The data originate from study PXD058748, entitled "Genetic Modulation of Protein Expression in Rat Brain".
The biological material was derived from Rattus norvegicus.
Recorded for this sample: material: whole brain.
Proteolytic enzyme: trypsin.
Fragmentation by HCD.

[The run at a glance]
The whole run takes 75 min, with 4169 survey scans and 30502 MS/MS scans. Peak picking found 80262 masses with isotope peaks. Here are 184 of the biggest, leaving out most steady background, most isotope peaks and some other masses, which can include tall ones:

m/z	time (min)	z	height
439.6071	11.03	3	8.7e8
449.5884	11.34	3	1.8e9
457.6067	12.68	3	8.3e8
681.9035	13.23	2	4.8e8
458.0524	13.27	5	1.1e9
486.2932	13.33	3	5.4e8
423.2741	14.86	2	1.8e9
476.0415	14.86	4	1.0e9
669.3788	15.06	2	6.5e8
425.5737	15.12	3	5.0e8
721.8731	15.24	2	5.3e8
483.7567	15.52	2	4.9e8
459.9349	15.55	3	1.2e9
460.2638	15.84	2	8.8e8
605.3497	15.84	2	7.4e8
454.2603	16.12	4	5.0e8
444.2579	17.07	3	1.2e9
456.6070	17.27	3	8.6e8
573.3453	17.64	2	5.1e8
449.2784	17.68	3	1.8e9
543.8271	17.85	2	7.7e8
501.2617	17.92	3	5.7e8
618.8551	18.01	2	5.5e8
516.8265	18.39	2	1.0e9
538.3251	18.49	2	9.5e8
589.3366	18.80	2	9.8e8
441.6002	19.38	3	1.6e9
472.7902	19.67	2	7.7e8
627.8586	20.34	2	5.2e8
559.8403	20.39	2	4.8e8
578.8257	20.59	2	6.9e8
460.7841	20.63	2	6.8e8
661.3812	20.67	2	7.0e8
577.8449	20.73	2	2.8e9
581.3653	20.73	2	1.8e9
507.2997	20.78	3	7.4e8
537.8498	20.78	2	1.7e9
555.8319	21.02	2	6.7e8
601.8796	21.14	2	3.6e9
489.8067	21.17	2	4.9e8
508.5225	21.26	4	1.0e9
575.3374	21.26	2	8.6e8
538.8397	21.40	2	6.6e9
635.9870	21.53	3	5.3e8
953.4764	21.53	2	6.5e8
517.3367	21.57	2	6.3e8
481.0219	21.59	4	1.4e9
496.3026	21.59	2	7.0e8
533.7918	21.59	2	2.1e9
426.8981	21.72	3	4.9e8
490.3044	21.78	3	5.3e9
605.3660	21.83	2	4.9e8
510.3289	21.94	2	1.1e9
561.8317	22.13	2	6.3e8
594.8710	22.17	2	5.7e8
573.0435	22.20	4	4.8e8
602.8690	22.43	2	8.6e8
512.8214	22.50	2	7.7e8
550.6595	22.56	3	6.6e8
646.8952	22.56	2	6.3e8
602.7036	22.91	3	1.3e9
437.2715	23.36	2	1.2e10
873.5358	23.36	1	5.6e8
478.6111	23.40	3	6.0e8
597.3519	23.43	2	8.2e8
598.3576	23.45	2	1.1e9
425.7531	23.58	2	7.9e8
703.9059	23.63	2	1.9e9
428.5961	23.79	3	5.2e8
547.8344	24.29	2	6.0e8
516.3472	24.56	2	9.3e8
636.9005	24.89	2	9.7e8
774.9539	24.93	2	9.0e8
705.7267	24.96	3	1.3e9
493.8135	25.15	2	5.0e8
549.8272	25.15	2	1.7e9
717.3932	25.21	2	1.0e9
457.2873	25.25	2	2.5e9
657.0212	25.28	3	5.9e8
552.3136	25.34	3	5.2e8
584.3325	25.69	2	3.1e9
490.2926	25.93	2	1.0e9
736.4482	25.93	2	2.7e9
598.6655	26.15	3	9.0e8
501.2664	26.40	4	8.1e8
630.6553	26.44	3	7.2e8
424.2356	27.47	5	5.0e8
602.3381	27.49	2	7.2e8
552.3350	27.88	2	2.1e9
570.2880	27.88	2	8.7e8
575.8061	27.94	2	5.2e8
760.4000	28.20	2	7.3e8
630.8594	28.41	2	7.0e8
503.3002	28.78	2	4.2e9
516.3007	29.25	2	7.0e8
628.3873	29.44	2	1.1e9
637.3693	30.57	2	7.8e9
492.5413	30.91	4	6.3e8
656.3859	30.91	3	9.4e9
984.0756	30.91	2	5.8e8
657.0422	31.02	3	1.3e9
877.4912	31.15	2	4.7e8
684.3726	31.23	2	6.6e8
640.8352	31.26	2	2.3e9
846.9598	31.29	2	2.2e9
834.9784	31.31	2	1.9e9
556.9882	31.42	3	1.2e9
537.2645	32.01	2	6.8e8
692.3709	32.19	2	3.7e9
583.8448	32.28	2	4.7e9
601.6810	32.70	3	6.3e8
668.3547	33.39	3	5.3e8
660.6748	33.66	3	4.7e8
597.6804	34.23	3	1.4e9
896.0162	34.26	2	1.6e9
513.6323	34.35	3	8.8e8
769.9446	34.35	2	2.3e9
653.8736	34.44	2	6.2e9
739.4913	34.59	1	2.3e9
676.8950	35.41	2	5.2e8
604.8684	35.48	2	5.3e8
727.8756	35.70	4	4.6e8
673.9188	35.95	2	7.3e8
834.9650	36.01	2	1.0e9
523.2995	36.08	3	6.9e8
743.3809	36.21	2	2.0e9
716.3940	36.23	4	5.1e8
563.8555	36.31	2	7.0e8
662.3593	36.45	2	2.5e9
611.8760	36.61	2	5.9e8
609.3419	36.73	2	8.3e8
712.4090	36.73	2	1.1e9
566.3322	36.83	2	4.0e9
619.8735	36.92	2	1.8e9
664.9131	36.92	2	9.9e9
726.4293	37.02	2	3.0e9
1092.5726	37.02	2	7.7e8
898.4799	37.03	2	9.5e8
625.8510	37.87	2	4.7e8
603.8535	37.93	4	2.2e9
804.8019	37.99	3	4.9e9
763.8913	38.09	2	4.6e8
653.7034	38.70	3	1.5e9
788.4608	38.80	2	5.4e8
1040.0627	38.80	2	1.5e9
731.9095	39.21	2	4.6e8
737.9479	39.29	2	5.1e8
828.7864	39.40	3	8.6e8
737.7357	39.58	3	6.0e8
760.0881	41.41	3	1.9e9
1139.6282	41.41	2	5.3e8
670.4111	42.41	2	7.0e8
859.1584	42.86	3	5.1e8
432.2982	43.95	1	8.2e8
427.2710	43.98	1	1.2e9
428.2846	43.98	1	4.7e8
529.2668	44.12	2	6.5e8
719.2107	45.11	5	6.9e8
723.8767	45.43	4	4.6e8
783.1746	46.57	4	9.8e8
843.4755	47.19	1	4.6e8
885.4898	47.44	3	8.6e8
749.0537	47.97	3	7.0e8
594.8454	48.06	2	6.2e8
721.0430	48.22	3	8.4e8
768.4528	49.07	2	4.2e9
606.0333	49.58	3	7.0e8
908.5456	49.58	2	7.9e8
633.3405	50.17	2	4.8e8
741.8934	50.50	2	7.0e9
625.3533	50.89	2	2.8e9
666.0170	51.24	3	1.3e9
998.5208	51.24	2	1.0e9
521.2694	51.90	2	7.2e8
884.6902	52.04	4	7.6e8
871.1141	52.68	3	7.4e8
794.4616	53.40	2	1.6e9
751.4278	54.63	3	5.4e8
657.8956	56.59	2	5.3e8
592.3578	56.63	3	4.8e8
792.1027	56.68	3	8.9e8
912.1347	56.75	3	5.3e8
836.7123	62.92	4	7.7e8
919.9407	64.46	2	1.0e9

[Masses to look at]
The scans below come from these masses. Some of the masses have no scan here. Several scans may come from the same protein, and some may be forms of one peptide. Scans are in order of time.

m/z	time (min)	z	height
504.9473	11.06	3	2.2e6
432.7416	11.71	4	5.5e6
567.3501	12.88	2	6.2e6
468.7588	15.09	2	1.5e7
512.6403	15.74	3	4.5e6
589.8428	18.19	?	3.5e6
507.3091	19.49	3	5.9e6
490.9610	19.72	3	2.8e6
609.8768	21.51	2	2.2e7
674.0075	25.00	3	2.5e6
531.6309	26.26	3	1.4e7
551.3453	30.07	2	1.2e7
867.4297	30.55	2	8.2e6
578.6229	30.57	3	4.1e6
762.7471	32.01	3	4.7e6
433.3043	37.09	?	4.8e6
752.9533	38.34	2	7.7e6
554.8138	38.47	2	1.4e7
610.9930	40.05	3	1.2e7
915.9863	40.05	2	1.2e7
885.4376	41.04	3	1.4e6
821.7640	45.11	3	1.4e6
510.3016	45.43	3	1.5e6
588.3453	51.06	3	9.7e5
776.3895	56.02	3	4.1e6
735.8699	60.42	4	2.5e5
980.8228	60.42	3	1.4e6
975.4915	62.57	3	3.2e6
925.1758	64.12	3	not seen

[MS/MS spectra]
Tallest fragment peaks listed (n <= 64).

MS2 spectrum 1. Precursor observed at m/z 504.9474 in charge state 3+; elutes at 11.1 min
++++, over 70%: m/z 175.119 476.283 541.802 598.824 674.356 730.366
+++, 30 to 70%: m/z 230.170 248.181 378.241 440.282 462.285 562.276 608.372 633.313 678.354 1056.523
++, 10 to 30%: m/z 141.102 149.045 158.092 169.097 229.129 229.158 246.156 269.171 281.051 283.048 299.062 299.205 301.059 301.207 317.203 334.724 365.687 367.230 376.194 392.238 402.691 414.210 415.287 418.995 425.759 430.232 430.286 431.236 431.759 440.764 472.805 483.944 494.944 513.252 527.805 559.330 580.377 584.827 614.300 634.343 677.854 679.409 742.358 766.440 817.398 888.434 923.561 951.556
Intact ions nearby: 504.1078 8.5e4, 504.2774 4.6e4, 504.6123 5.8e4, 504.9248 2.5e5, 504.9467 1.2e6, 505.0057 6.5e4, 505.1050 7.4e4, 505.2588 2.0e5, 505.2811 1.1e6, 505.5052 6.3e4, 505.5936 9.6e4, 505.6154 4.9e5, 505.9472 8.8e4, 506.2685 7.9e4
Identified fragments: 175.119 y1, 246.156 y2, 431.236 y4, 562.276 y5, 633.313 y6, 730.366 y7, 365.687 y7^2+, 817.398 y8, 888.434 y9, 1056.523 y11, 301.207 b1, 229.158 b2^2+, 392.238 b6^2+, 440.764 b7^2+, 951.556 b8, 476.283 b8^2+, 541.802 b9^2+, 598.824 b10^2+, 634.343 b11^2+, 158.092 y1-17, 229.129 y2-17, 414.210 y4-17, 440.282 b2-17, 269.171 b3-17^2+, 608.372 b4-17, 679.409 b5-17, 766.440 b6-17, 431.759 b7-18^2+, 923.561 a8, 141.102 int(PA-28), 169.097 int(PA), 230.170 cleaved tag
Ranked matches:
1. [+229.1629]-ARPAASPAMNAAR, firm
Source protein: Phosphoribosyl pyrophosphate synthetase-associated protein 1, isoform CRA_a (Prpsap1, A6HKW7)

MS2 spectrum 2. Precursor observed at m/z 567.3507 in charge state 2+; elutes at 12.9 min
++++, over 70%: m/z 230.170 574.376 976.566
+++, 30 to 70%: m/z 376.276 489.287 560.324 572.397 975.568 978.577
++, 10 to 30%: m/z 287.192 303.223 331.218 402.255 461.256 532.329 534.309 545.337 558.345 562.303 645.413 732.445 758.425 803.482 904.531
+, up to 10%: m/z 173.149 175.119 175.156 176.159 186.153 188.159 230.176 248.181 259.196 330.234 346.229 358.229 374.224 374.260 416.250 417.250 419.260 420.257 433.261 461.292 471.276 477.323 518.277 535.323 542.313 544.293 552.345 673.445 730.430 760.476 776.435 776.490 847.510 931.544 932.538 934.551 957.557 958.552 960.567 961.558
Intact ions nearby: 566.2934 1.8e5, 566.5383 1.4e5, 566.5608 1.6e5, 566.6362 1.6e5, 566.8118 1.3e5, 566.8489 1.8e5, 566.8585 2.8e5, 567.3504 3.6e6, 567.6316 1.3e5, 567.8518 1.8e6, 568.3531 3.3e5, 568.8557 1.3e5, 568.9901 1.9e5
Identified fragments: 376.276 y1, 477.323 y2, 574.376 y3, 645.413 y4, 732.445 y5, 803.482 y6, 331.218 b1, 402.255 b2, 489.287 b3, 560.324 b4, 758.425 b6, 471.276 b3-18, 542.313 b4-18, 303.223 a1, 374.260 a2, 461.292 a3, 532.329 a4, 730.430 a6, 558.345 prec-18^2+, 230.170 cleaved tag
Ranked matches:
1. [+229.1629]-TASAPTK[+229.1629], firm
Source protein: Phosphoinositide phospholipase C (Plch2, A0A8I6GE85)

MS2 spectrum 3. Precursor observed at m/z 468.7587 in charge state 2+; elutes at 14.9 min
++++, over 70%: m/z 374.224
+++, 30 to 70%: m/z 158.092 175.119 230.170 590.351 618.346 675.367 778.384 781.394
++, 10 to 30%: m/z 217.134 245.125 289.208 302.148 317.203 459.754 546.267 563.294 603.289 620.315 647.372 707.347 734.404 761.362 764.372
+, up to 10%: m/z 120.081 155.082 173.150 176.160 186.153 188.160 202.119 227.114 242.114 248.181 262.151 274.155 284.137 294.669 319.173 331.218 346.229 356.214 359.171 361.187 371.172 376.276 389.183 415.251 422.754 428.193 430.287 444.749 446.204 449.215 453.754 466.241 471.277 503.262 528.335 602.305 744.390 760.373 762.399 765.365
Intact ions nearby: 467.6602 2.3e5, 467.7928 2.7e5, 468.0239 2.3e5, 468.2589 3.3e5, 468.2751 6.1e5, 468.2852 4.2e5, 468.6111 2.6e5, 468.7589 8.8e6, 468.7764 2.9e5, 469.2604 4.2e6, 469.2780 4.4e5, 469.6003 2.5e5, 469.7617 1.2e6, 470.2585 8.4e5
Identified fragments: 175.119 y1, 262.151 y2, 319.173 y3, 466.241 y4, 563.294 y5, 620.315 y6, 317.203 b1, 374.224 b2, 471.277 b3, 618.346 b4, 675.367 b5, 762.399 b6, 158.092 y1-17, 245.125 y2-17, 302.148 y3-17, 449.215 y4-17, 546.267 y5-17, 602.305 y6-18, 603.289 y6-17, 356.214 b2-18, 744.390 b6-18, 289.208 a1, 346.229 a2, 590.351 a4, 647.372 a5, 734.404 a6, 459.754 prec-18^2+, 155.082 int(GP), 359.171 int(GPFG), 389.183 int(PFGS), 120.081 Imm-F, 230.170 cleaved tag
Ranked matches:
1. [+229.1629]-SGPFGSR, firm
Source protein: Rap1 GTPase-activating protein (Rap1gap, A0A8I5ZN32)

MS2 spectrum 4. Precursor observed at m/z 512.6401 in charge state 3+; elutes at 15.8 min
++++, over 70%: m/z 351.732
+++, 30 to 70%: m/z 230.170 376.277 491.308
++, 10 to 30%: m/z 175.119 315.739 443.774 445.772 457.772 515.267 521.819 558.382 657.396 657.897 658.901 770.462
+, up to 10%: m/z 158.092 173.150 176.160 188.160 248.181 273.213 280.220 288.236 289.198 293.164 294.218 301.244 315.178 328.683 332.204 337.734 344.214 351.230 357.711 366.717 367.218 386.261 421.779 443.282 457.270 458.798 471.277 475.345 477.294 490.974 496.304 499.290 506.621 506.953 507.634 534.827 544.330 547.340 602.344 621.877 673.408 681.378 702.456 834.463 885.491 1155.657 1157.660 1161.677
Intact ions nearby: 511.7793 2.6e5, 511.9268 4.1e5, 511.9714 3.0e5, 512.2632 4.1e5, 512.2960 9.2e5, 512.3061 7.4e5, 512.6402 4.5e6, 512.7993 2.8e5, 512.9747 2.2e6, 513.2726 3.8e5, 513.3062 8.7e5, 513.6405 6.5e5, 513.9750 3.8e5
Identified fragments: 376.277 y1, 475.345 y2, 834.463 y5, 294.218 b1^2+, 702.456 b2, 351.732 b2^2+, 457.772 b4^2+, 558.382 y3-64, 673.408 y4-64, 770.462 y5-64, 885.491 y6-64, 491.308 prec-64^3+, 230.170 cleaved tag
Ranked matches:
1. [+229.1629]-K[+229.1629]DPDM[+15.9949]VK[+229.1629], good
Source protein: Alanine--tRNA ligase, cytoplasmic (Aars1, P50475)

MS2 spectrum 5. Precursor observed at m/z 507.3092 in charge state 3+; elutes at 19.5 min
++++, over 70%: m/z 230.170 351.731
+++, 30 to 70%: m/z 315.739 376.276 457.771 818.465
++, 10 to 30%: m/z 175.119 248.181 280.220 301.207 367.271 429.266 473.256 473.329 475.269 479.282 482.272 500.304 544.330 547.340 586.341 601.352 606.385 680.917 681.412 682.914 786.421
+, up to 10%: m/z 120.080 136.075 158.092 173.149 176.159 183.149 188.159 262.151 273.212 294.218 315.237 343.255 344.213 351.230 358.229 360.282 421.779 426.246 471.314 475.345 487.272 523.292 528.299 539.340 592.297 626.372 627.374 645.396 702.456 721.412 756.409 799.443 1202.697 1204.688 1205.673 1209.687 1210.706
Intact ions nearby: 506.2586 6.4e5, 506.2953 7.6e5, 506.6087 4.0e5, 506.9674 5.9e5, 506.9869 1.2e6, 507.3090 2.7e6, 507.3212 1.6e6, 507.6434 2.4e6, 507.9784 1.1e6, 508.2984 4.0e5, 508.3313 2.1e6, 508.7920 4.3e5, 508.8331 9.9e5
Compared with scan 4, this peptide measures about 15.99 Da lighter. Recurring here: that scan's b1^2+, b2, b2^2+, b4^2+, y1 and y2. Shifted by that mass: that scan's y5 to 818.465.
Identified fragments: 376.276 y1, 475.345 y2, 606.385 y3, 721.412 y4, 818.465 y5, 294.218 b1^2+, 702.456 b2, 351.731 b2^2+, 457.771 b4^2+, 523.292 b5^2+, 230.170 cleaved tag
Ranked matches:
1. [+229.1629]-K[+229.1629]DPDMVK[+229.1629], firm
Source protein: Alanine--tRNA ligase, cytoplasmic (Aars1, P50475)

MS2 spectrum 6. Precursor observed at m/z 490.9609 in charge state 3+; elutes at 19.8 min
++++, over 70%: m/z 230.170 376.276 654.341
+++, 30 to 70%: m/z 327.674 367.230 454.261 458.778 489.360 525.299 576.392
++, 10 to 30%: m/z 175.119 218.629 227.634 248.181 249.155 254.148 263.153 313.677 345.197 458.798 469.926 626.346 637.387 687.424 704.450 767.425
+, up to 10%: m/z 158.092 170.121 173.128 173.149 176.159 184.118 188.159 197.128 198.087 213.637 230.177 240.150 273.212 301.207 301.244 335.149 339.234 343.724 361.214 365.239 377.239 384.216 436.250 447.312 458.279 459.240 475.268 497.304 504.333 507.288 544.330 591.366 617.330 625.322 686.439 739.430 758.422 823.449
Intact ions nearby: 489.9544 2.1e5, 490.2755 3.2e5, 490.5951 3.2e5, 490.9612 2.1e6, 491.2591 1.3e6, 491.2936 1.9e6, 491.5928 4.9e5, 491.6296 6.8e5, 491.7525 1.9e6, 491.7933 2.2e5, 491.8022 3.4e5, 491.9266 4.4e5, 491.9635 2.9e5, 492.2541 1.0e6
Identified fragments: 376.276 y1, 489.360 y2, 576.392 y3, 704.450 y4, 367.230 b1, 184.118 b1^2+, 454.261 b2, 227.634 b2^2+, 525.299 b3, 263.153 b3^2+, 654.341 b4, 327.674 b4^2+, 767.425 b5, 384.216 b5^2+, 686.439 y4-18, 687.424 y4-17, 343.724 y4-18^2+, 436.250 b2-18, 218.629 b2-18^2+, 507.288 b3-18, 254.148 b3-18^2+, 339.234 a1, 497.304 a3, 626.346 a4, 739.430 a5, 230.170 cleaved tag
Ranked matches:
1. [+229.1629]-HSAELQSLK[+229.1629], firm
Source protein: Family with sequence similarity 184, member A (Fam184a, A0A8I5ZS46)

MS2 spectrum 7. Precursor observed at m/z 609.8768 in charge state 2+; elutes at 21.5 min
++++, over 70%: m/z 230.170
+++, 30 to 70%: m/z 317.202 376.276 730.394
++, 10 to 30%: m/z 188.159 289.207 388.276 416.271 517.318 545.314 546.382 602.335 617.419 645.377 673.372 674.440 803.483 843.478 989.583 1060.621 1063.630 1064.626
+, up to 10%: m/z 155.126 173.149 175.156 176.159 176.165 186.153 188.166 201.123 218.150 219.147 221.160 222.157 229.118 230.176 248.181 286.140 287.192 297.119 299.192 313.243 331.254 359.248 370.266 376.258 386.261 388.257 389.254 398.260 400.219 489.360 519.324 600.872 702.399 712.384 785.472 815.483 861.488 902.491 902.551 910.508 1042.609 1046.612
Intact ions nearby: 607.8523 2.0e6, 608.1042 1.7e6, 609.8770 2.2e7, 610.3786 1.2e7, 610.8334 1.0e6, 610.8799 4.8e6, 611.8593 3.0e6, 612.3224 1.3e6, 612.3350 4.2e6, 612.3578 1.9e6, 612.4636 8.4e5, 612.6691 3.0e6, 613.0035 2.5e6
Identified fragments: 376.276 y1, 489.360 y2, 546.382 y3, 617.419 y4, 674.440 y5, 803.483 y6, 902.551 y7, 317.202 b1, 416.271 b2, 545.314 b3, 602.335 b4, 673.372 b5, 730.394 b6, 843.478 b7, 359.248 y1-17, 785.472 y6-18, 398.260 b2-18, 712.384 b6-18, 289.207 a1, 388.276 a2, 517.318 a3, 645.377 a5, 702.399 a6, 815.483 a7, 600.872 prec-18^2+, 201.123 int(VE-28), 229.118 int(VE), 286.140 int(VEG), 230.170 cleaved tag
Ranked matches:
1. [+229.1629]-SVEGAGLK[+229.1629], firm
Source protein: Family with sequence similarity 171, member A2 (Fam171a2, D3ZT47)

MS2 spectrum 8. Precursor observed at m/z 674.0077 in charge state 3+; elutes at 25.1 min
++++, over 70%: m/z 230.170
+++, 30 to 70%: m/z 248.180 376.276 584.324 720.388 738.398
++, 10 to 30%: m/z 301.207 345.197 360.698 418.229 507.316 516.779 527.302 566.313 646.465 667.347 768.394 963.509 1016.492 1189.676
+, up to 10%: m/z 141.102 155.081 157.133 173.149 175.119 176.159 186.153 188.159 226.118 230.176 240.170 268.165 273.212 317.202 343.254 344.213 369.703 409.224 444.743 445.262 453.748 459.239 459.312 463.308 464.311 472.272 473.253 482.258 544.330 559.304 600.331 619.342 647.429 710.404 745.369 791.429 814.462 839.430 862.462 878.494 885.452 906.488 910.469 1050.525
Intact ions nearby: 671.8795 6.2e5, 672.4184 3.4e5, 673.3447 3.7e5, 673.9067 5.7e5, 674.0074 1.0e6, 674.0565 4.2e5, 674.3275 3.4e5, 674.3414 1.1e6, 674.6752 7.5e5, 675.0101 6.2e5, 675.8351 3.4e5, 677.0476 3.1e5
Identified fragments: 376.276 y1, 507.316 y2, 667.347 y3, 768.394 y4, 839.430 y5, 910.469 y6, 301.207 b1, 527.302 b3, 584.324 b4, 738.398 b6, 906.488 b8, 963.509 b9, 1050.525 y8-64, 566.313 b4-18, 720.388 b6-18, 273.212 a1, 710.404 a6, 878.494 a8, 155.081 int(GP), 226.118 int(GPA), 230.170 cleaved tag
Ranked matches:
1. [+229.1629]-APEGPGPAGM[+15.9949]AATC[+57.0215]MK[+229.1629], firm
Source protein: Phosphoinositide phospholipase C (Plch2, A0A8I6GE85)

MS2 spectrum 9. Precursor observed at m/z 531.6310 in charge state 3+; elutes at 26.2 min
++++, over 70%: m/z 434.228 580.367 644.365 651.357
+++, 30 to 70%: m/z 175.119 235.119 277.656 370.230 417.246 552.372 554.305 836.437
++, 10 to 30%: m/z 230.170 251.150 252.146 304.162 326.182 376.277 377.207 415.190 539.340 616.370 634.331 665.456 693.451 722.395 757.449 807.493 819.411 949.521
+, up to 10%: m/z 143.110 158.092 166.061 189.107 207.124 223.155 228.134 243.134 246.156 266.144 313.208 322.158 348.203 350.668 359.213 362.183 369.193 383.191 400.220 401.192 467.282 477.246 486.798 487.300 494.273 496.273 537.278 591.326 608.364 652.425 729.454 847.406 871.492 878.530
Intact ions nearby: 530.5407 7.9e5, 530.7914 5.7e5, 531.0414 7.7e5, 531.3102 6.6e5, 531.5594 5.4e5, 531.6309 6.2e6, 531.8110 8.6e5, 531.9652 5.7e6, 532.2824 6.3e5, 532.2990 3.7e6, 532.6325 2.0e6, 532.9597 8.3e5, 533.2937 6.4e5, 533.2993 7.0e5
Identified fragments: 175.119 y1, 304.162 y2, 417.246 y3, 554.305 y4, 277.656 y4^2+, 651.357 y5, 326.182 y5^2+, 722.395 y6, 836.437 y7, 949.521 y8, 377.207 b1, 434.228 b2, 644.365 b4, 757.449 b5, 871.492 b6, 158.092 y1-17, 400.220 y3-17, 537.278 y4-17, 634.331 y5-17, 819.411 y7-17, 370.230 b2-64, 467.282 b3-64, 580.367 b4-64, 693.451 b5-64, 807.493 b6-64, 878.530 b7-64, 616.370 a4, 729.454 a5, 207.124 int(PH-28), 223.155 int(HL-28), 228.134 int(IN), 235.119 int(PH), 243.134 int(LE), 251.150 int(HL), 348.203 int(PHL), 477.246 int(PHLE), 230.170 cleaved tag
Ranked matches:
1. [+229.1629]-M[+15.9949]GPLINAPHLER, firm
Source protein: 4-trimethylaminobutyraldehyde dehydrogenase (Aldh9a1, Q9JLJ3)

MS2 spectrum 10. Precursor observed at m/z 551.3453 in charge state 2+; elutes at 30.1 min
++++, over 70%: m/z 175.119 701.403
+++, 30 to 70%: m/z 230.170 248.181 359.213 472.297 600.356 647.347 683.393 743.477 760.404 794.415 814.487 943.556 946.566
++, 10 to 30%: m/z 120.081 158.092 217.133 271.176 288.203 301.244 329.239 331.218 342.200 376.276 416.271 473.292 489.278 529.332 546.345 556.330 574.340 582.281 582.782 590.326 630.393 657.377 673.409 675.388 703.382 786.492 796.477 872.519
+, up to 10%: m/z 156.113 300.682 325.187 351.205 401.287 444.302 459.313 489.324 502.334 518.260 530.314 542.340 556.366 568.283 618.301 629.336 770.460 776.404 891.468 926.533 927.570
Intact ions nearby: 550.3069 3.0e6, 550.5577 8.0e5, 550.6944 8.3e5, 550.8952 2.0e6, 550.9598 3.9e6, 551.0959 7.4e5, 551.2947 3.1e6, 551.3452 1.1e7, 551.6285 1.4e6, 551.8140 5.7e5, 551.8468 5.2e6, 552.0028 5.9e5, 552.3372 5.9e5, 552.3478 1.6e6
Identified fragments: 175.119 y1, 288.203 y2, 401.287 y3, 502.334 y4, 630.393 y5, 743.477 y6, 359.213 b1, 472.297 b2, 600.356 b3, 701.403 b4, 814.487 b5, 927.570 b6, 158.092 y1-17, 271.176 y2-17, 683.393 b4-18, 796.477 b5-18, 331.218 a1, 444.302 a2, 673.409 a4, 786.492 a5, 542.340 prec-18^2+, 230.170 cleaved tag
Ranked matches:
1. [+229.1629]-ELQTILR, good
2. [+229.1629]-ELQTIIR, speculative
3. [+229.1629]-ELQTLIR, speculative
These differ only by I and L, which have the same mass.
Source protein: Calpain-2 catalytic subunit (Capn2, Q07009)

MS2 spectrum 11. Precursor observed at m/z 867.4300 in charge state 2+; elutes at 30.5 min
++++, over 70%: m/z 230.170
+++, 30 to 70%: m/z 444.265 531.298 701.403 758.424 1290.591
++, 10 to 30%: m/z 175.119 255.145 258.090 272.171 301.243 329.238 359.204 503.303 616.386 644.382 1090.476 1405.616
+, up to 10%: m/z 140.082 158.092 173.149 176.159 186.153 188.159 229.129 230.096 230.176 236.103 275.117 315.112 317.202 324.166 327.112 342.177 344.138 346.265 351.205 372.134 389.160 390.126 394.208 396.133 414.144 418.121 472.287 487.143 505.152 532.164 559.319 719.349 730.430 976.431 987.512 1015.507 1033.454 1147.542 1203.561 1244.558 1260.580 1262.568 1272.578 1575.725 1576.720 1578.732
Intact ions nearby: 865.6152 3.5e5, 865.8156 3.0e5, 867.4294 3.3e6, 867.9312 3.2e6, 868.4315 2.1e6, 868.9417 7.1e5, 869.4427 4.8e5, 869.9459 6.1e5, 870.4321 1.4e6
Identified fragments: 175.119 y1, 272.171 y2, 359.204 y3, 472.287 y4, 559.319 y5, 719.349 y6, 976.431 y8, 1033.454 y9, 1090.476 y10, 1203.561 y11, 1290.591 y12, 1405.616 y13, 329.238 b1, 444.265 b2, 531.298 b3, 644.382 b4, 701.403 b5, 758.424 b6, 1015.507 b8, 1262.568 b10, 158.092 y1-17, 255.145 y2-17, 342.177 y3-17, 1272.578 y12-18, 1244.558 b10-18, 301.243 a1, 503.303 a3, 616.386 a4, 730.430 a6, 987.512 a8, 230.096 int(PC[+57.0215]-28), 258.090 int(PC[+57.0215]), 315.112 int(GPC[+57.0215]), 372.134 int(GGPC[+57.0215]), 418.121 int(PC[+57.0215]C[+57.0215]), 505.152 int(PC[+57.0215]C[+57.0215]S), 230.170 cleaved tag
Ranked matches:
1. [+229.1629]-VDSLGGPC[+57.0215]C[+57.0215]SLSPR, firm
Source protein: Phosphoinositide phospholipase C (Plch2, A0A8I6GE85)

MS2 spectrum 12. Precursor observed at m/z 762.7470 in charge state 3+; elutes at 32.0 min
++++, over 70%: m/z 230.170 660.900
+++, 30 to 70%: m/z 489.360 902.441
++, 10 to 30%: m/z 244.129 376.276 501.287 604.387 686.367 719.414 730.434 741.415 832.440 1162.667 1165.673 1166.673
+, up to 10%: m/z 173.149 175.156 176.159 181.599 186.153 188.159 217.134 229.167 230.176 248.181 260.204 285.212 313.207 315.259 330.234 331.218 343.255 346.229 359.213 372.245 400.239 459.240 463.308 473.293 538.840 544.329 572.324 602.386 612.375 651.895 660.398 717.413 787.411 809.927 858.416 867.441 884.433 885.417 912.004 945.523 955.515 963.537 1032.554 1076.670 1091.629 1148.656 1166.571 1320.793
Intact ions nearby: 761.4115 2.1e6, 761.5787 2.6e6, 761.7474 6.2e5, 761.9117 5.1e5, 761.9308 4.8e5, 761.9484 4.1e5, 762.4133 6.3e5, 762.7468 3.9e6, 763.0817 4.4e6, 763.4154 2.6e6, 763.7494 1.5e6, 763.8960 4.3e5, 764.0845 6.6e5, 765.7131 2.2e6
Identified fragments: 376.276 y1, 489.360 y2, 604.387 y3, 719.414 y4, 1076.670 y5, 538.840 y5^2+, 612.375 y6^2+, 1320.793 y7, 660.900 y7^2+, 912.004 y12^2+, 955.515 y13^2+, 651.895 y7-18^2+, 400.239 b2-64, 501.287 b3-64, 572.324 b4-64, 686.367 b5-64, 787.411 b6-64, 902.441 b7-64, 741.415 prec-64^3+, 602.386 int(PFK[+229.1629]), 717.413 int(DPFK[+229.1629]), 832.440 int(PFK[+229.1629]DD), 945.523 int(PFK[+229.1629]DDL), 230.170 cleaved tag
Ranked matches:
1. [+229.1629]-M[+15.9949]STANTDPFK[+229.1629]DDLK[+229.1629], firm
Source protein: Gamma-tubulin complex component (Tubgcp2, A6HXD6)

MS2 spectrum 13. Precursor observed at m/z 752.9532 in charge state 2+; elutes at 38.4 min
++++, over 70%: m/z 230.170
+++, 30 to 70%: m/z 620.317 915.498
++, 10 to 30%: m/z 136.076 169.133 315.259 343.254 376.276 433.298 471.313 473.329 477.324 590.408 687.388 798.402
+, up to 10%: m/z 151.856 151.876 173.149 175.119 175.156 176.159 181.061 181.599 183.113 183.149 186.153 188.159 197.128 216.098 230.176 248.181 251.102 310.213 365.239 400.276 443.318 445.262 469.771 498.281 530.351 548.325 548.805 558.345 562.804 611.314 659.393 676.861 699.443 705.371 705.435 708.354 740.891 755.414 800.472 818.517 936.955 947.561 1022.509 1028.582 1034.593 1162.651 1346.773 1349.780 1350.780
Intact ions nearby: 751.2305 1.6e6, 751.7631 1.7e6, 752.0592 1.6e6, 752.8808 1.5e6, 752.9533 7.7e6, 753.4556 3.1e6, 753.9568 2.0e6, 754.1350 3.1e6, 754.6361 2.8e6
Identified fragments: 376.276 y1, 477.324 y2, 590.408 y3, 705.435 y4, 818.517 y5, 947.561 y6, 1034.593 y7, 1162.651 y8, 343.254 b1, 471.313 b2, 558.345 b3, 687.388 b4, 800.472 b5, 915.498 b6, 1028.582 b7, 315.259 a1, 443.318 a2, 530.351 a3, 659.393 a4, 230.170 cleaved tag
Ranked matches:
1. [+229.1629]-LQSELDLTK[+229.1629], firm
Source protein: Family with sequence similarity 184, member A (Fam184a, A0A8I5ZS46)

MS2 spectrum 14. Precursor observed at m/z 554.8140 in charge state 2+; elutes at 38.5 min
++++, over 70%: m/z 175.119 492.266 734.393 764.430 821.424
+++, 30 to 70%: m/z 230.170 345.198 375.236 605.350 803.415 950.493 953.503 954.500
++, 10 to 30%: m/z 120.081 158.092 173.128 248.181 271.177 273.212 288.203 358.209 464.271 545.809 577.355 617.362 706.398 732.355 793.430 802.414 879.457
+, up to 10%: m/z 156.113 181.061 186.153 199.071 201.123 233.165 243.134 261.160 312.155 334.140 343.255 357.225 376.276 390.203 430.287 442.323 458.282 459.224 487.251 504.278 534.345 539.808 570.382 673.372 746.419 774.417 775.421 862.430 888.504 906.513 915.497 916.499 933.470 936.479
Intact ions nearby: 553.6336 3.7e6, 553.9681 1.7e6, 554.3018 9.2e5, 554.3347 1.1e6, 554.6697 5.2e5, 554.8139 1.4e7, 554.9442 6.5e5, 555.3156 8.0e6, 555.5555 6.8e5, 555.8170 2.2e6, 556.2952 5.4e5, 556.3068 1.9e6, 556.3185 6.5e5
Identified fragments: 175.119 y1, 288.203 y2, 375.236 y3, 504.278 y4, 617.362 y5, 764.430 y6, 345.198 b1, 492.266 b2, 605.350 b3, 734.393 b4, 821.424 b5, 158.092 y1-17, 271.177 y2-17, 357.225 y3-18, 358.209 y3-17, 487.251 y4-17, 746.419 y6-18, 803.415 b5-18, 916.499 b6-18, 464.271 a2, 577.355 a3, 706.398 a4, 793.430 a5, 545.809 prec-18^2+, 173.128 int(SI-28), 201.123 int(SI), 233.165 int(FL-28), 243.134 int(LE), 261.160 int(FL), 390.203 int(FLE), 120.081 Imm-F, 230.170 cleaved tag
Ranked matches:
1. [+229.1629]-DFLESIR, firm
Source protein: Exocyst complex component 6 (Exoc6, O54923)

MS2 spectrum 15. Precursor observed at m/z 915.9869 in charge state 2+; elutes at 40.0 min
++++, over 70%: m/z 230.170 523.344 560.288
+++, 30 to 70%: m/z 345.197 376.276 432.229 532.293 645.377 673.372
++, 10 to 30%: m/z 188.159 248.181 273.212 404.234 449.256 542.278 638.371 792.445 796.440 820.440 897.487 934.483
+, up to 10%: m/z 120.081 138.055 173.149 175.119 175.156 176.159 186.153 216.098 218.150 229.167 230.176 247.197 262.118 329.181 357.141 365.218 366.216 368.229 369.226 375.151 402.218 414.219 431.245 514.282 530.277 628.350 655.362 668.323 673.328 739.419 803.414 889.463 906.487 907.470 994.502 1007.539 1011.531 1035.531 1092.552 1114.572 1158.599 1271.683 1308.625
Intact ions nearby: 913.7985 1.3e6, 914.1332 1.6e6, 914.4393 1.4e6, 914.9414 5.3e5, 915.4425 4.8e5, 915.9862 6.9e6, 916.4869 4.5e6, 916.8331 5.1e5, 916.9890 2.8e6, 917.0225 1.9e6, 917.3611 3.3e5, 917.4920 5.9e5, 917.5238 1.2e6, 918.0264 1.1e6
Identified fragments: 376.276 y1, 523.344 y2, 638.371 y3, 739.419 y4, 796.440 y5, 897.487 y6, 1011.531 y7, 1158.599 y8, 1271.683 y9, 345.197 b1, 432.229 b2, 560.288 b3, 673.372 b4, 820.440 b5, 934.483 b6, 1035.531 b7, 1092.552 b8, 1308.625 b10, 994.502 y7-17, 414.219 b2-18, 542.278 b3-18, 655.362 b4-18, 803.414 b5-17, 404.234 a2, 532.293 a3, 645.377 a4, 792.445 a5, 906.487 a6, 1007.539 a7, 907.470 prec-17^2+, 216.098 int(SQ), 262.118 int(FN), 329.181 int(SQL), 375.151 int(TGTD), 120.081 Imm-F, 230.170 cleaved tag
Ranked matches:
1. [+229.1629]-DSQLFNTGTDFK[+229.1629], firm
Source protein: Similar to CG31653-PA, isoform CRA_a (Bltp3b, A6IFS5)

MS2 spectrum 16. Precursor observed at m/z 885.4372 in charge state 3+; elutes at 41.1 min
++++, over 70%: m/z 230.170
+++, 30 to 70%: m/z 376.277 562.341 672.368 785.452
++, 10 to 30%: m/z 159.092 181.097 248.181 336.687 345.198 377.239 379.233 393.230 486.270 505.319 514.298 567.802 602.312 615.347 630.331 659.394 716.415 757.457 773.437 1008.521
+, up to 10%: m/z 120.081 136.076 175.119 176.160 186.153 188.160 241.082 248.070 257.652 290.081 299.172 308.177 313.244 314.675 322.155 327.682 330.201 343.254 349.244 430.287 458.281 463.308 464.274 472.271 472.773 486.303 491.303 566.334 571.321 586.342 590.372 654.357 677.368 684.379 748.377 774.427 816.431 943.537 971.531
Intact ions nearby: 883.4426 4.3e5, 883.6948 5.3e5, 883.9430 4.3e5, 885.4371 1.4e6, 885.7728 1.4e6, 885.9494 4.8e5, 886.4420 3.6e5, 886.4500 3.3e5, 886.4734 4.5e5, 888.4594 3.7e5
Identified fragments: 376.277 y1, 505.319 y2, 562.341 y3, 659.394 y4, 330.201 y4^2+, 716.415 y5, 773.437 y6, 377.239 b1, 514.298 b2, 257.652 b2^2+, 615.347 b3, 308.177 b3^2+, 672.368 b4, 336.687 b4^2+, 785.452 b5, 393.230 b5^2+, 971.531 b6, 486.270 b6^2+, 567.802 b7^2+, 299.172 b3-18^2+, 654.357 b4-18, 327.682 b4-18^2+, 602.312 b8-18^2+, 349.244 a1, 486.303 a2, 757.457 a5, 943.537 a6, 248.070 int(SC[+57.0215]), 290.081 int(C[+57.0215]E), 120.081 Imm-F, 136.076 Imm-Y, 159.092 Imm-W, 230.170 cleaved tag
Ranked matches:
1. [+229.1629]-FHTGIWYSC[+57.0215]EEELGGPGEK[+229.1629], firm
Source protein: Germ cell-specific gene 1-like protein (Gsg1l, D3ZK93)

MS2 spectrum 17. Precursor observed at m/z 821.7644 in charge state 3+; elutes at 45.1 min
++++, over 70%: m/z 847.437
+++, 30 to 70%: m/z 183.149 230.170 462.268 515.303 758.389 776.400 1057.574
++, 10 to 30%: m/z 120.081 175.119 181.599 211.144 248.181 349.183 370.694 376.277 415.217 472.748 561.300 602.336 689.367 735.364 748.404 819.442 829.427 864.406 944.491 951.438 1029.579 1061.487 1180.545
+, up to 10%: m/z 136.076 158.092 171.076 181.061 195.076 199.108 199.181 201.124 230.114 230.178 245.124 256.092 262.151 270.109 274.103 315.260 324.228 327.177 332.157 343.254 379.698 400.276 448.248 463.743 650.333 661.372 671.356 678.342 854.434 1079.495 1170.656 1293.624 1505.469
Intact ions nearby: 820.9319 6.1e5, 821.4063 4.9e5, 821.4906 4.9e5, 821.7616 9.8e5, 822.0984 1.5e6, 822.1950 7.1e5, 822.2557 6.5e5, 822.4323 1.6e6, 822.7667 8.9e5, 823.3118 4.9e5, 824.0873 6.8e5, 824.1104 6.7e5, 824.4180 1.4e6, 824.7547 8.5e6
Identified fragments: 175.119 y1, 262.151 y2, 349.183 y3, 462.268 y4, 678.342 y6, 735.364 y7, 864.406 y8, 951.438 y9, 1079.495 y10, 1180.545 y11, 1293.624 y12, 650.333 y19^3+, 343.254 b1, 400.276 b2, 515.303 b3, 602.336 b4, 689.367 b5, 776.400 b6, 847.437 b7, 944.491 b8, 1057.574 b9, 1170.656 b10, 158.092 y1-17, 245.124 y2-17, 332.157 y3-17, 1061.487 y10-18, 671.356 b5-18, 758.389 b6-18, 829.427 b7-18, 315.260 a1, 661.372 a5, 748.404 a6, 819.442 a7, 1029.579 a9, 183.149 int(PL-28), 201.124 int(LS), 211.144 int(PL), 230.114 int(TQ), 256.092 int(SEG-18), 274.103 int(SEG), 324.228 int(PLL), 230.170 cleaved tag
Ranked matches:
1. [+229.1629]-LGDSSSAPLLLTQSEGTDLSSR, firm
Source protein: A-kinase anchor protein 10, mitochondrial (Akap10, A0A8I6ABZ8)

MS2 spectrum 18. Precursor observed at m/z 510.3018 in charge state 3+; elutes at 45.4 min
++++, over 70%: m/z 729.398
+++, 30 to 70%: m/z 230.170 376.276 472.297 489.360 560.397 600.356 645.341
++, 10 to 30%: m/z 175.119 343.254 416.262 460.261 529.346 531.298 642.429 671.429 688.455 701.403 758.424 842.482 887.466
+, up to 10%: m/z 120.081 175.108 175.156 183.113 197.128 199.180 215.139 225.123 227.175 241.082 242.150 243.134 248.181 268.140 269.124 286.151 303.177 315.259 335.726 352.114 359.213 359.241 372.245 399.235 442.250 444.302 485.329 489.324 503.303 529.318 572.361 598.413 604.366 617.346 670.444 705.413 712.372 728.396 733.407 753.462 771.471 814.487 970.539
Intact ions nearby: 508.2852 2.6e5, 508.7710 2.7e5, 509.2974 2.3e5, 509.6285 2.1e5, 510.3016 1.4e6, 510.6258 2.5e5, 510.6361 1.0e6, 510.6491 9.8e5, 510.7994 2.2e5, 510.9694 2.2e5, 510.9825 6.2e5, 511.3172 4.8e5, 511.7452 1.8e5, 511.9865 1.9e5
Identified fragments: 175.119 y1, 303.177 y2, 416.262 y3, 529.346 y4, 642.429 y5, 771.471 y6, 359.213 b1, 460.261 b2, 531.298 b3, 645.341 b4, 758.424 b5, 887.466 b6, 286.151 y2-17, 399.235 y3-17, 753.462 y6-18, 442.250 b2-18, 503.303 a3, 617.346 a4, 230.170 cleaved tag
Ranked matches:
1. [+229.1629]-ETANLELLLQR, firm
Source protein: Rap guanine nucleotide exchange factor like 1 (Rapgefl1, A0A8J8XFA0)

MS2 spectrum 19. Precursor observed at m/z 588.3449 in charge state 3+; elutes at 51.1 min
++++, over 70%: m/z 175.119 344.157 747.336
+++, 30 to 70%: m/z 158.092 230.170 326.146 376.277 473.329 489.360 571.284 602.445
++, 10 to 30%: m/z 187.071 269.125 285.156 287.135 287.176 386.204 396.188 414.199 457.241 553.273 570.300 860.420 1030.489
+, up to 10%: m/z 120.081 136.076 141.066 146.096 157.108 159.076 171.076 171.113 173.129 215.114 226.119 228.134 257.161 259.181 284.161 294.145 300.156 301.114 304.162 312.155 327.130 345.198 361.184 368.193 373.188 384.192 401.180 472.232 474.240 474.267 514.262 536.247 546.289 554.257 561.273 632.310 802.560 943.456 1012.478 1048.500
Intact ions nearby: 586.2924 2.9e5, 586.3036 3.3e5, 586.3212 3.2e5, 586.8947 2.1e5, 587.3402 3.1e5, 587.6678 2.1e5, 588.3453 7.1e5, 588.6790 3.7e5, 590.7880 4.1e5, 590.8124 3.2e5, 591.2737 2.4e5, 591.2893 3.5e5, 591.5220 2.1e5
Identified fragments: 376.277 y1, 489.360 y2, 602.445 y3, 802.560 y5, 474.240 b2, 561.273 b3, 632.310 b4, 747.336 b5, 860.420 b6, 1048.500 b8, 943.456 b7-18, 1030.489 b8-18, 300.156 int(ADI), 230.170 cleaved tag
Ranked matches:
1. [+229.1629]-EDSADITSILLK[+229.1629], firm
Source protein: E3 ubiquitin-protein ligase HACE1 (Hace1, D3ZBM7)

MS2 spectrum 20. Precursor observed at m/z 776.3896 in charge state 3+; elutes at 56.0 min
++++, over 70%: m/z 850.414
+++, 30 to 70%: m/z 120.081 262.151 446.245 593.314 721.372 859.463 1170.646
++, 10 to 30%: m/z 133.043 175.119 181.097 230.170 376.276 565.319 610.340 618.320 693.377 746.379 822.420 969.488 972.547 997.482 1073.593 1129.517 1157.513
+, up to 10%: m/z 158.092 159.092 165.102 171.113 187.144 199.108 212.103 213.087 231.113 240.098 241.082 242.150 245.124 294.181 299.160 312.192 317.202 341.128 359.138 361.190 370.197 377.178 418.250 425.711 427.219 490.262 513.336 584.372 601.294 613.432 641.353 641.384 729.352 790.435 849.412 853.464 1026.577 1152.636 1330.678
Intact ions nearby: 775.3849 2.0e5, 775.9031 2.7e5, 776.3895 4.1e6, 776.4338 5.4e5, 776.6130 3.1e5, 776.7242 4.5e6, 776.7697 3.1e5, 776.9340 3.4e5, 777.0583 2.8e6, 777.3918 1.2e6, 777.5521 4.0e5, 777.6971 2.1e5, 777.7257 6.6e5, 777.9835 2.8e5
Identified fragments: 175.119 y1, 262.151 y2, 377.178 y3, 490.262 y4, 618.320 y5, 746.379 y6, 859.463 y7, 972.547 y8, 1073.593 y9, 1170.646 y10, 1330.678 y11, 317.202 b1, 446.245 b2, 593.314 b3, 721.372 b4, 850.414 b5, 997.482 b6, 1157.513 b7, 158.092 y1-17, 245.124 y2-17, 601.294 y5-17, 729.352 y6-17, 1152.636 y10-18, 418.250 a2, 565.319 a3, 693.377 a4, 822.420 a5, 969.488 a6, 1129.517 a7, 171.113 int(PT-28), 181.097 int(PT-18), 199.108 int(PT), 242.150 int(LQ), 294.181 int(PTI-18), 312.192 int(PTI), 341.128 int(C[+57.0215]PT-18), 359.138 int(C[+57.0215]PT), 120.081 Imm-F, 133.043 Imm-C(cam), 230.170 cleaved tag
Ranked matches:
1. [+229.1629]-SEFQEFC[+57.0215]PTILQQLDSR, firm
Source protein: Metal cation symporter ZIP14 (Slc39a14, A0A8I6ABU1)

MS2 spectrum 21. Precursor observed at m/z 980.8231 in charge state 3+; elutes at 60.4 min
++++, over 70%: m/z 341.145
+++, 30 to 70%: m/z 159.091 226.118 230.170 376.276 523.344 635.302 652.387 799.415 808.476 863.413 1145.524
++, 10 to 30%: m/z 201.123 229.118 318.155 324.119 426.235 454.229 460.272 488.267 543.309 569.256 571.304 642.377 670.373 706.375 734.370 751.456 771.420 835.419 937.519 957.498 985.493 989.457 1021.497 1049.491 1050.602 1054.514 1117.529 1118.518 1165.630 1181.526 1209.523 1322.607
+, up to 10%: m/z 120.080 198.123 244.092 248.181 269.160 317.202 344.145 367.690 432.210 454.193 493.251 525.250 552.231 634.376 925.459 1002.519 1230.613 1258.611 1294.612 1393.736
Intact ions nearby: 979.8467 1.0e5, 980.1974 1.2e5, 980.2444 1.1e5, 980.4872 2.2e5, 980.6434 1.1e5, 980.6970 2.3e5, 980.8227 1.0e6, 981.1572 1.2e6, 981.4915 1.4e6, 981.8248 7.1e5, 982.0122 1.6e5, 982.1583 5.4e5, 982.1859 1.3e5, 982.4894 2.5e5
Identified fragments: 376.276 y1, 523.344 y2, 652.387 y3, 751.456 y4, 808.476 y5, 937.519 y6, 1050.602 y7, 1165.630 y8, 1393.736 y10, 317.202 b1, 488.267 b3, 635.302 b4, 734.370 b5, 863.413 b6, 1049.491 b7, 1209.523 b8, 1322.607 b9, 634.376 y3-18, 571.304 b4-64, 670.373 b5-64, 799.415 b6-64, 985.493 b7-64, 1145.524 b8-64, 1258.611 b9-64, 460.272 a3, 706.375 a5, 835.419 a6, 1021.497 a7, 1181.526 a8, 1294.612 a9, 198.123 int(PQ-28), 201.123 int(VE-28), 226.118 int(PQ), 229.118 int(VE), 244.092 int(QD), 341.145 int(PQD), 344.145 int(DID), 454.229 int(LPQD), 569.256 int(PQDID), 120.080 Imm-F, 159.091 Imm-W, 230.170 cleaved tag
Ranked matches:
1. [+229.1629]-SGNM[+15.9949]VEWC[+57.0215]LPQDIDLEGVEFK[+229.1629], firm
Source protein: DENN domain-containing protein 11 (Dennd11, Q0PGW2)

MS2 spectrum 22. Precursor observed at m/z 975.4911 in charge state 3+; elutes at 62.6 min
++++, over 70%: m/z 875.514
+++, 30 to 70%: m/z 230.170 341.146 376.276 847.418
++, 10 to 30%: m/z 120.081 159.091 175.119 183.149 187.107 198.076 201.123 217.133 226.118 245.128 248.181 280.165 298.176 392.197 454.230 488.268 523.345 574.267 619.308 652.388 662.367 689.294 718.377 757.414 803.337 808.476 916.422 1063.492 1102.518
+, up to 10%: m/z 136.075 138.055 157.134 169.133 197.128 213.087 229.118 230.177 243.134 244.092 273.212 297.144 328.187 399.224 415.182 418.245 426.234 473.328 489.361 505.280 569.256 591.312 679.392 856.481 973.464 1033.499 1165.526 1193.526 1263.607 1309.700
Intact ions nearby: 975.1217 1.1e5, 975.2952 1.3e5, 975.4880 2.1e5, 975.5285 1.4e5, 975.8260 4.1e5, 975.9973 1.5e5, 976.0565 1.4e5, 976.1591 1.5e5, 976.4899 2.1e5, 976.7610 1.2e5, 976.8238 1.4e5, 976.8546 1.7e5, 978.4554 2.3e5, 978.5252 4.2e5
Relative to scan 21, this peptide measures about 16.00 Da lighter. The peaks in common include scan 21's b3, y1, y2, y3 and y5. Moved by the same mass: that scan's b4 to 619.308, b5 to 718.377, b6 to 847.418, b7 to 1033.499, b8 to 1193.526.
Identified fragments: 376.276 y1, 523.345 y2, 652.388 y3, 808.476 y5, 488.268 b3, 619.308 b4, 718.377 b5, 847.418 b6, 1033.499 b7, 1193.526 b8, 591.312 a4, 341.146 int(PQD), 399.224 int(LEGV), 415.182 int(DLEG), 454.230 int(LPQD), 569.256 int(PQDID), 120.081 Imm-F, 159.091 Imm-W, 230.170 cleaved tag
Ranked matches:
1. [+229.1629]-SGNMVEWC[+57.0215]LPQDIDLEGVEFK[+229.1629], firm
Source protein: DENN domain-containing protein 11 (Dennd11, Q0PGW2)

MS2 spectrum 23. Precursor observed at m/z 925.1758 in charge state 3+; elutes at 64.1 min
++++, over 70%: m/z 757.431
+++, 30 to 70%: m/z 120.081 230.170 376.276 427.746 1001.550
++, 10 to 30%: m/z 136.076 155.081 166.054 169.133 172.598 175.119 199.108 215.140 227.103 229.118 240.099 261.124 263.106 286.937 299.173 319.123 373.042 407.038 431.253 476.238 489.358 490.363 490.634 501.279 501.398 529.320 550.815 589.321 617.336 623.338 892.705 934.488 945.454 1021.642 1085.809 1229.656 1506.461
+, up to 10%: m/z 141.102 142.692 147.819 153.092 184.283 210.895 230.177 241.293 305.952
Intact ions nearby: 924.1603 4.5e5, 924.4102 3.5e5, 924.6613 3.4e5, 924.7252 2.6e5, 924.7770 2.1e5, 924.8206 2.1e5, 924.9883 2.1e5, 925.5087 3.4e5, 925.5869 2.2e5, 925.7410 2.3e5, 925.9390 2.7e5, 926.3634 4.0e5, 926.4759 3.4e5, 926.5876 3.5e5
Identified fragments: 376.276 y1, 623.338 y3, 934.488 y6, 529.320 b3, 757.431 b5, 1001.550 b7, 1229.656 b9, 120.081 Imm-F, 230.170 cleaved tag
Ranked matches:
1. [+229.1629]-GEIIDPFVEVEVIGLPVDC[+57.0215]SK[+229.1629], good
Source protein: Phosphoinositide phospholipase C (Plch2, A0A8I6GE85)

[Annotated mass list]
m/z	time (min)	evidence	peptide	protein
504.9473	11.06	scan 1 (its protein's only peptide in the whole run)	[+229.1629]-ARPAASPAMNAAR	Prpsap1 (rests on one peptide)
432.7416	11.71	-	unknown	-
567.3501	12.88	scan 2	[+229.1629]-TASAPTK[+229.1629]	Plch2
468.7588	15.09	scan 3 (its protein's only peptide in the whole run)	[+229.1629]-SGPFGSR	Rap1gap (rests on one peptide)
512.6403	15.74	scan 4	[+229.1629]-K[+229.1629]DPDM[+15.9949]VK[+229.1629]	Aars1
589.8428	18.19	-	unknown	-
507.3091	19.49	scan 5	[+229.1629]-K[+229.1629]DPDMVK[+229.1629]	Aars1
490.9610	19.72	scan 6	[+229.1629]-HSAELQSLK[+229.1629]	Fam184a
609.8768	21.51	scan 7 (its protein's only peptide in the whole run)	[+229.1629]-SVEGAGLK[+229.1629]	Fam171a2 (rests on one peptide)
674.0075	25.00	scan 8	[+229.1629]-APEGPGPAGM[+15.9949]AATC[+57.0215]MK[+229.1629]	Plch2
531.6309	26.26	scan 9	[+229.1629]-M[+15.9949]GPLINAPHLER	Aldh9a1
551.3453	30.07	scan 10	[+229.1629]-ELQTILR	Capn2
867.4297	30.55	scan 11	[+229.1629]-VDSLGGPC[+57.0215]C[+57.0215]SLSPR	Plch2
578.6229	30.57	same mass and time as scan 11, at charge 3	[+229.1629]-VDSLGGPC[+57.0215]C[+57.0215]SLSPR	Plch2
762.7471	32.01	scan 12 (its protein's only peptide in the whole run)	[+229.1629]-M[+15.9949]STANTDPFK[+229.1629]DDLK[+229.1629]	Tubgcp2 (rests on one peptide)
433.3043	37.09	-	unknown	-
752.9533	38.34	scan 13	[+229.1629]-LQSELDLTK[+229.1629]	Fam184a
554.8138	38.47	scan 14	[+229.1629]-DFLESIR	Exoc6
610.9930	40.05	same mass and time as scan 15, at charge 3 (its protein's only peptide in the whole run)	[+229.1629]-DSQLFNTGTDFK[+229.1629]	Bltp3b (rests on one peptide)
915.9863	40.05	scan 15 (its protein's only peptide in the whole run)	[+229.1629]-DSQLFNTGTDFK[+229.1629]	Bltp3b (rests on one peptide)
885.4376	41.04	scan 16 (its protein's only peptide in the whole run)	[+229.1629]-FHTGIWYSC[+57.0215]EEELGGPGEK[+229.1629]	Gsg1l (rests on one peptide)
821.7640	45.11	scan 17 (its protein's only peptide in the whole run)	[+229.1629]-LGDSSSAPLLLTQSEGTDLSSR	Akap10 (rests on one peptide)
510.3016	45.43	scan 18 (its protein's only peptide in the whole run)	[+229.1629]-ETANLELLLQR	Rapgefl1 (rests on one peptide)
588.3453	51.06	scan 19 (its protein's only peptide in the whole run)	[+229.1629]-EDSADITSILLK[+229.1629]	Hace1 (rests on one peptide)
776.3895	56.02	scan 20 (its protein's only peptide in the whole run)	[+229.1629]-SEFQEFC[+57.0215]PTILQQLDSR	Slc39a14 (rests on one peptide)
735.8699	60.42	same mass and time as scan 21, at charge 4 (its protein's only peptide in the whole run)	[+229.1629]-SGNM[+15.9949]VEWC[+57.0215]LPQDIDLEGVEFK[+229.1629]	Dennd11 (rests on one peptide)
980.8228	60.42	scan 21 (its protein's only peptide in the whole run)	[+229.1629]-SGNM[+15.9949]VEWC[+57.0215]LPQDIDLEGVEFK[+229.1629]	Dennd11 (rests on one peptide)
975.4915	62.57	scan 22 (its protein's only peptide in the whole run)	[+229.1629]-SGNMVEWC[+57.0215]LPQDIDLEGVEFK[+229.1629]	Dennd11 (rests on one peptide)
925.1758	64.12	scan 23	[+229.1629]-GEIIDPFVEVEVIGLPVDC[+57.0215]SK[+229.1629]	Plch2

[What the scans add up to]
- Scans 2, 8, 11 and 23: 4 peptides of Phosphoinositide phospholipase C (Plch2, A0A8I6GE85). These scans cover residues 868-888, 1015-1021, 1094-1109 and 1148-1161 of its 1243 residues.
- Scans 6 and 13: 2 peptides of Family with sequence similarity 184, member A (Fam184a, A0A8I5ZS46). These scans cover residues 586-594 and 794-802 of its 1122 residues.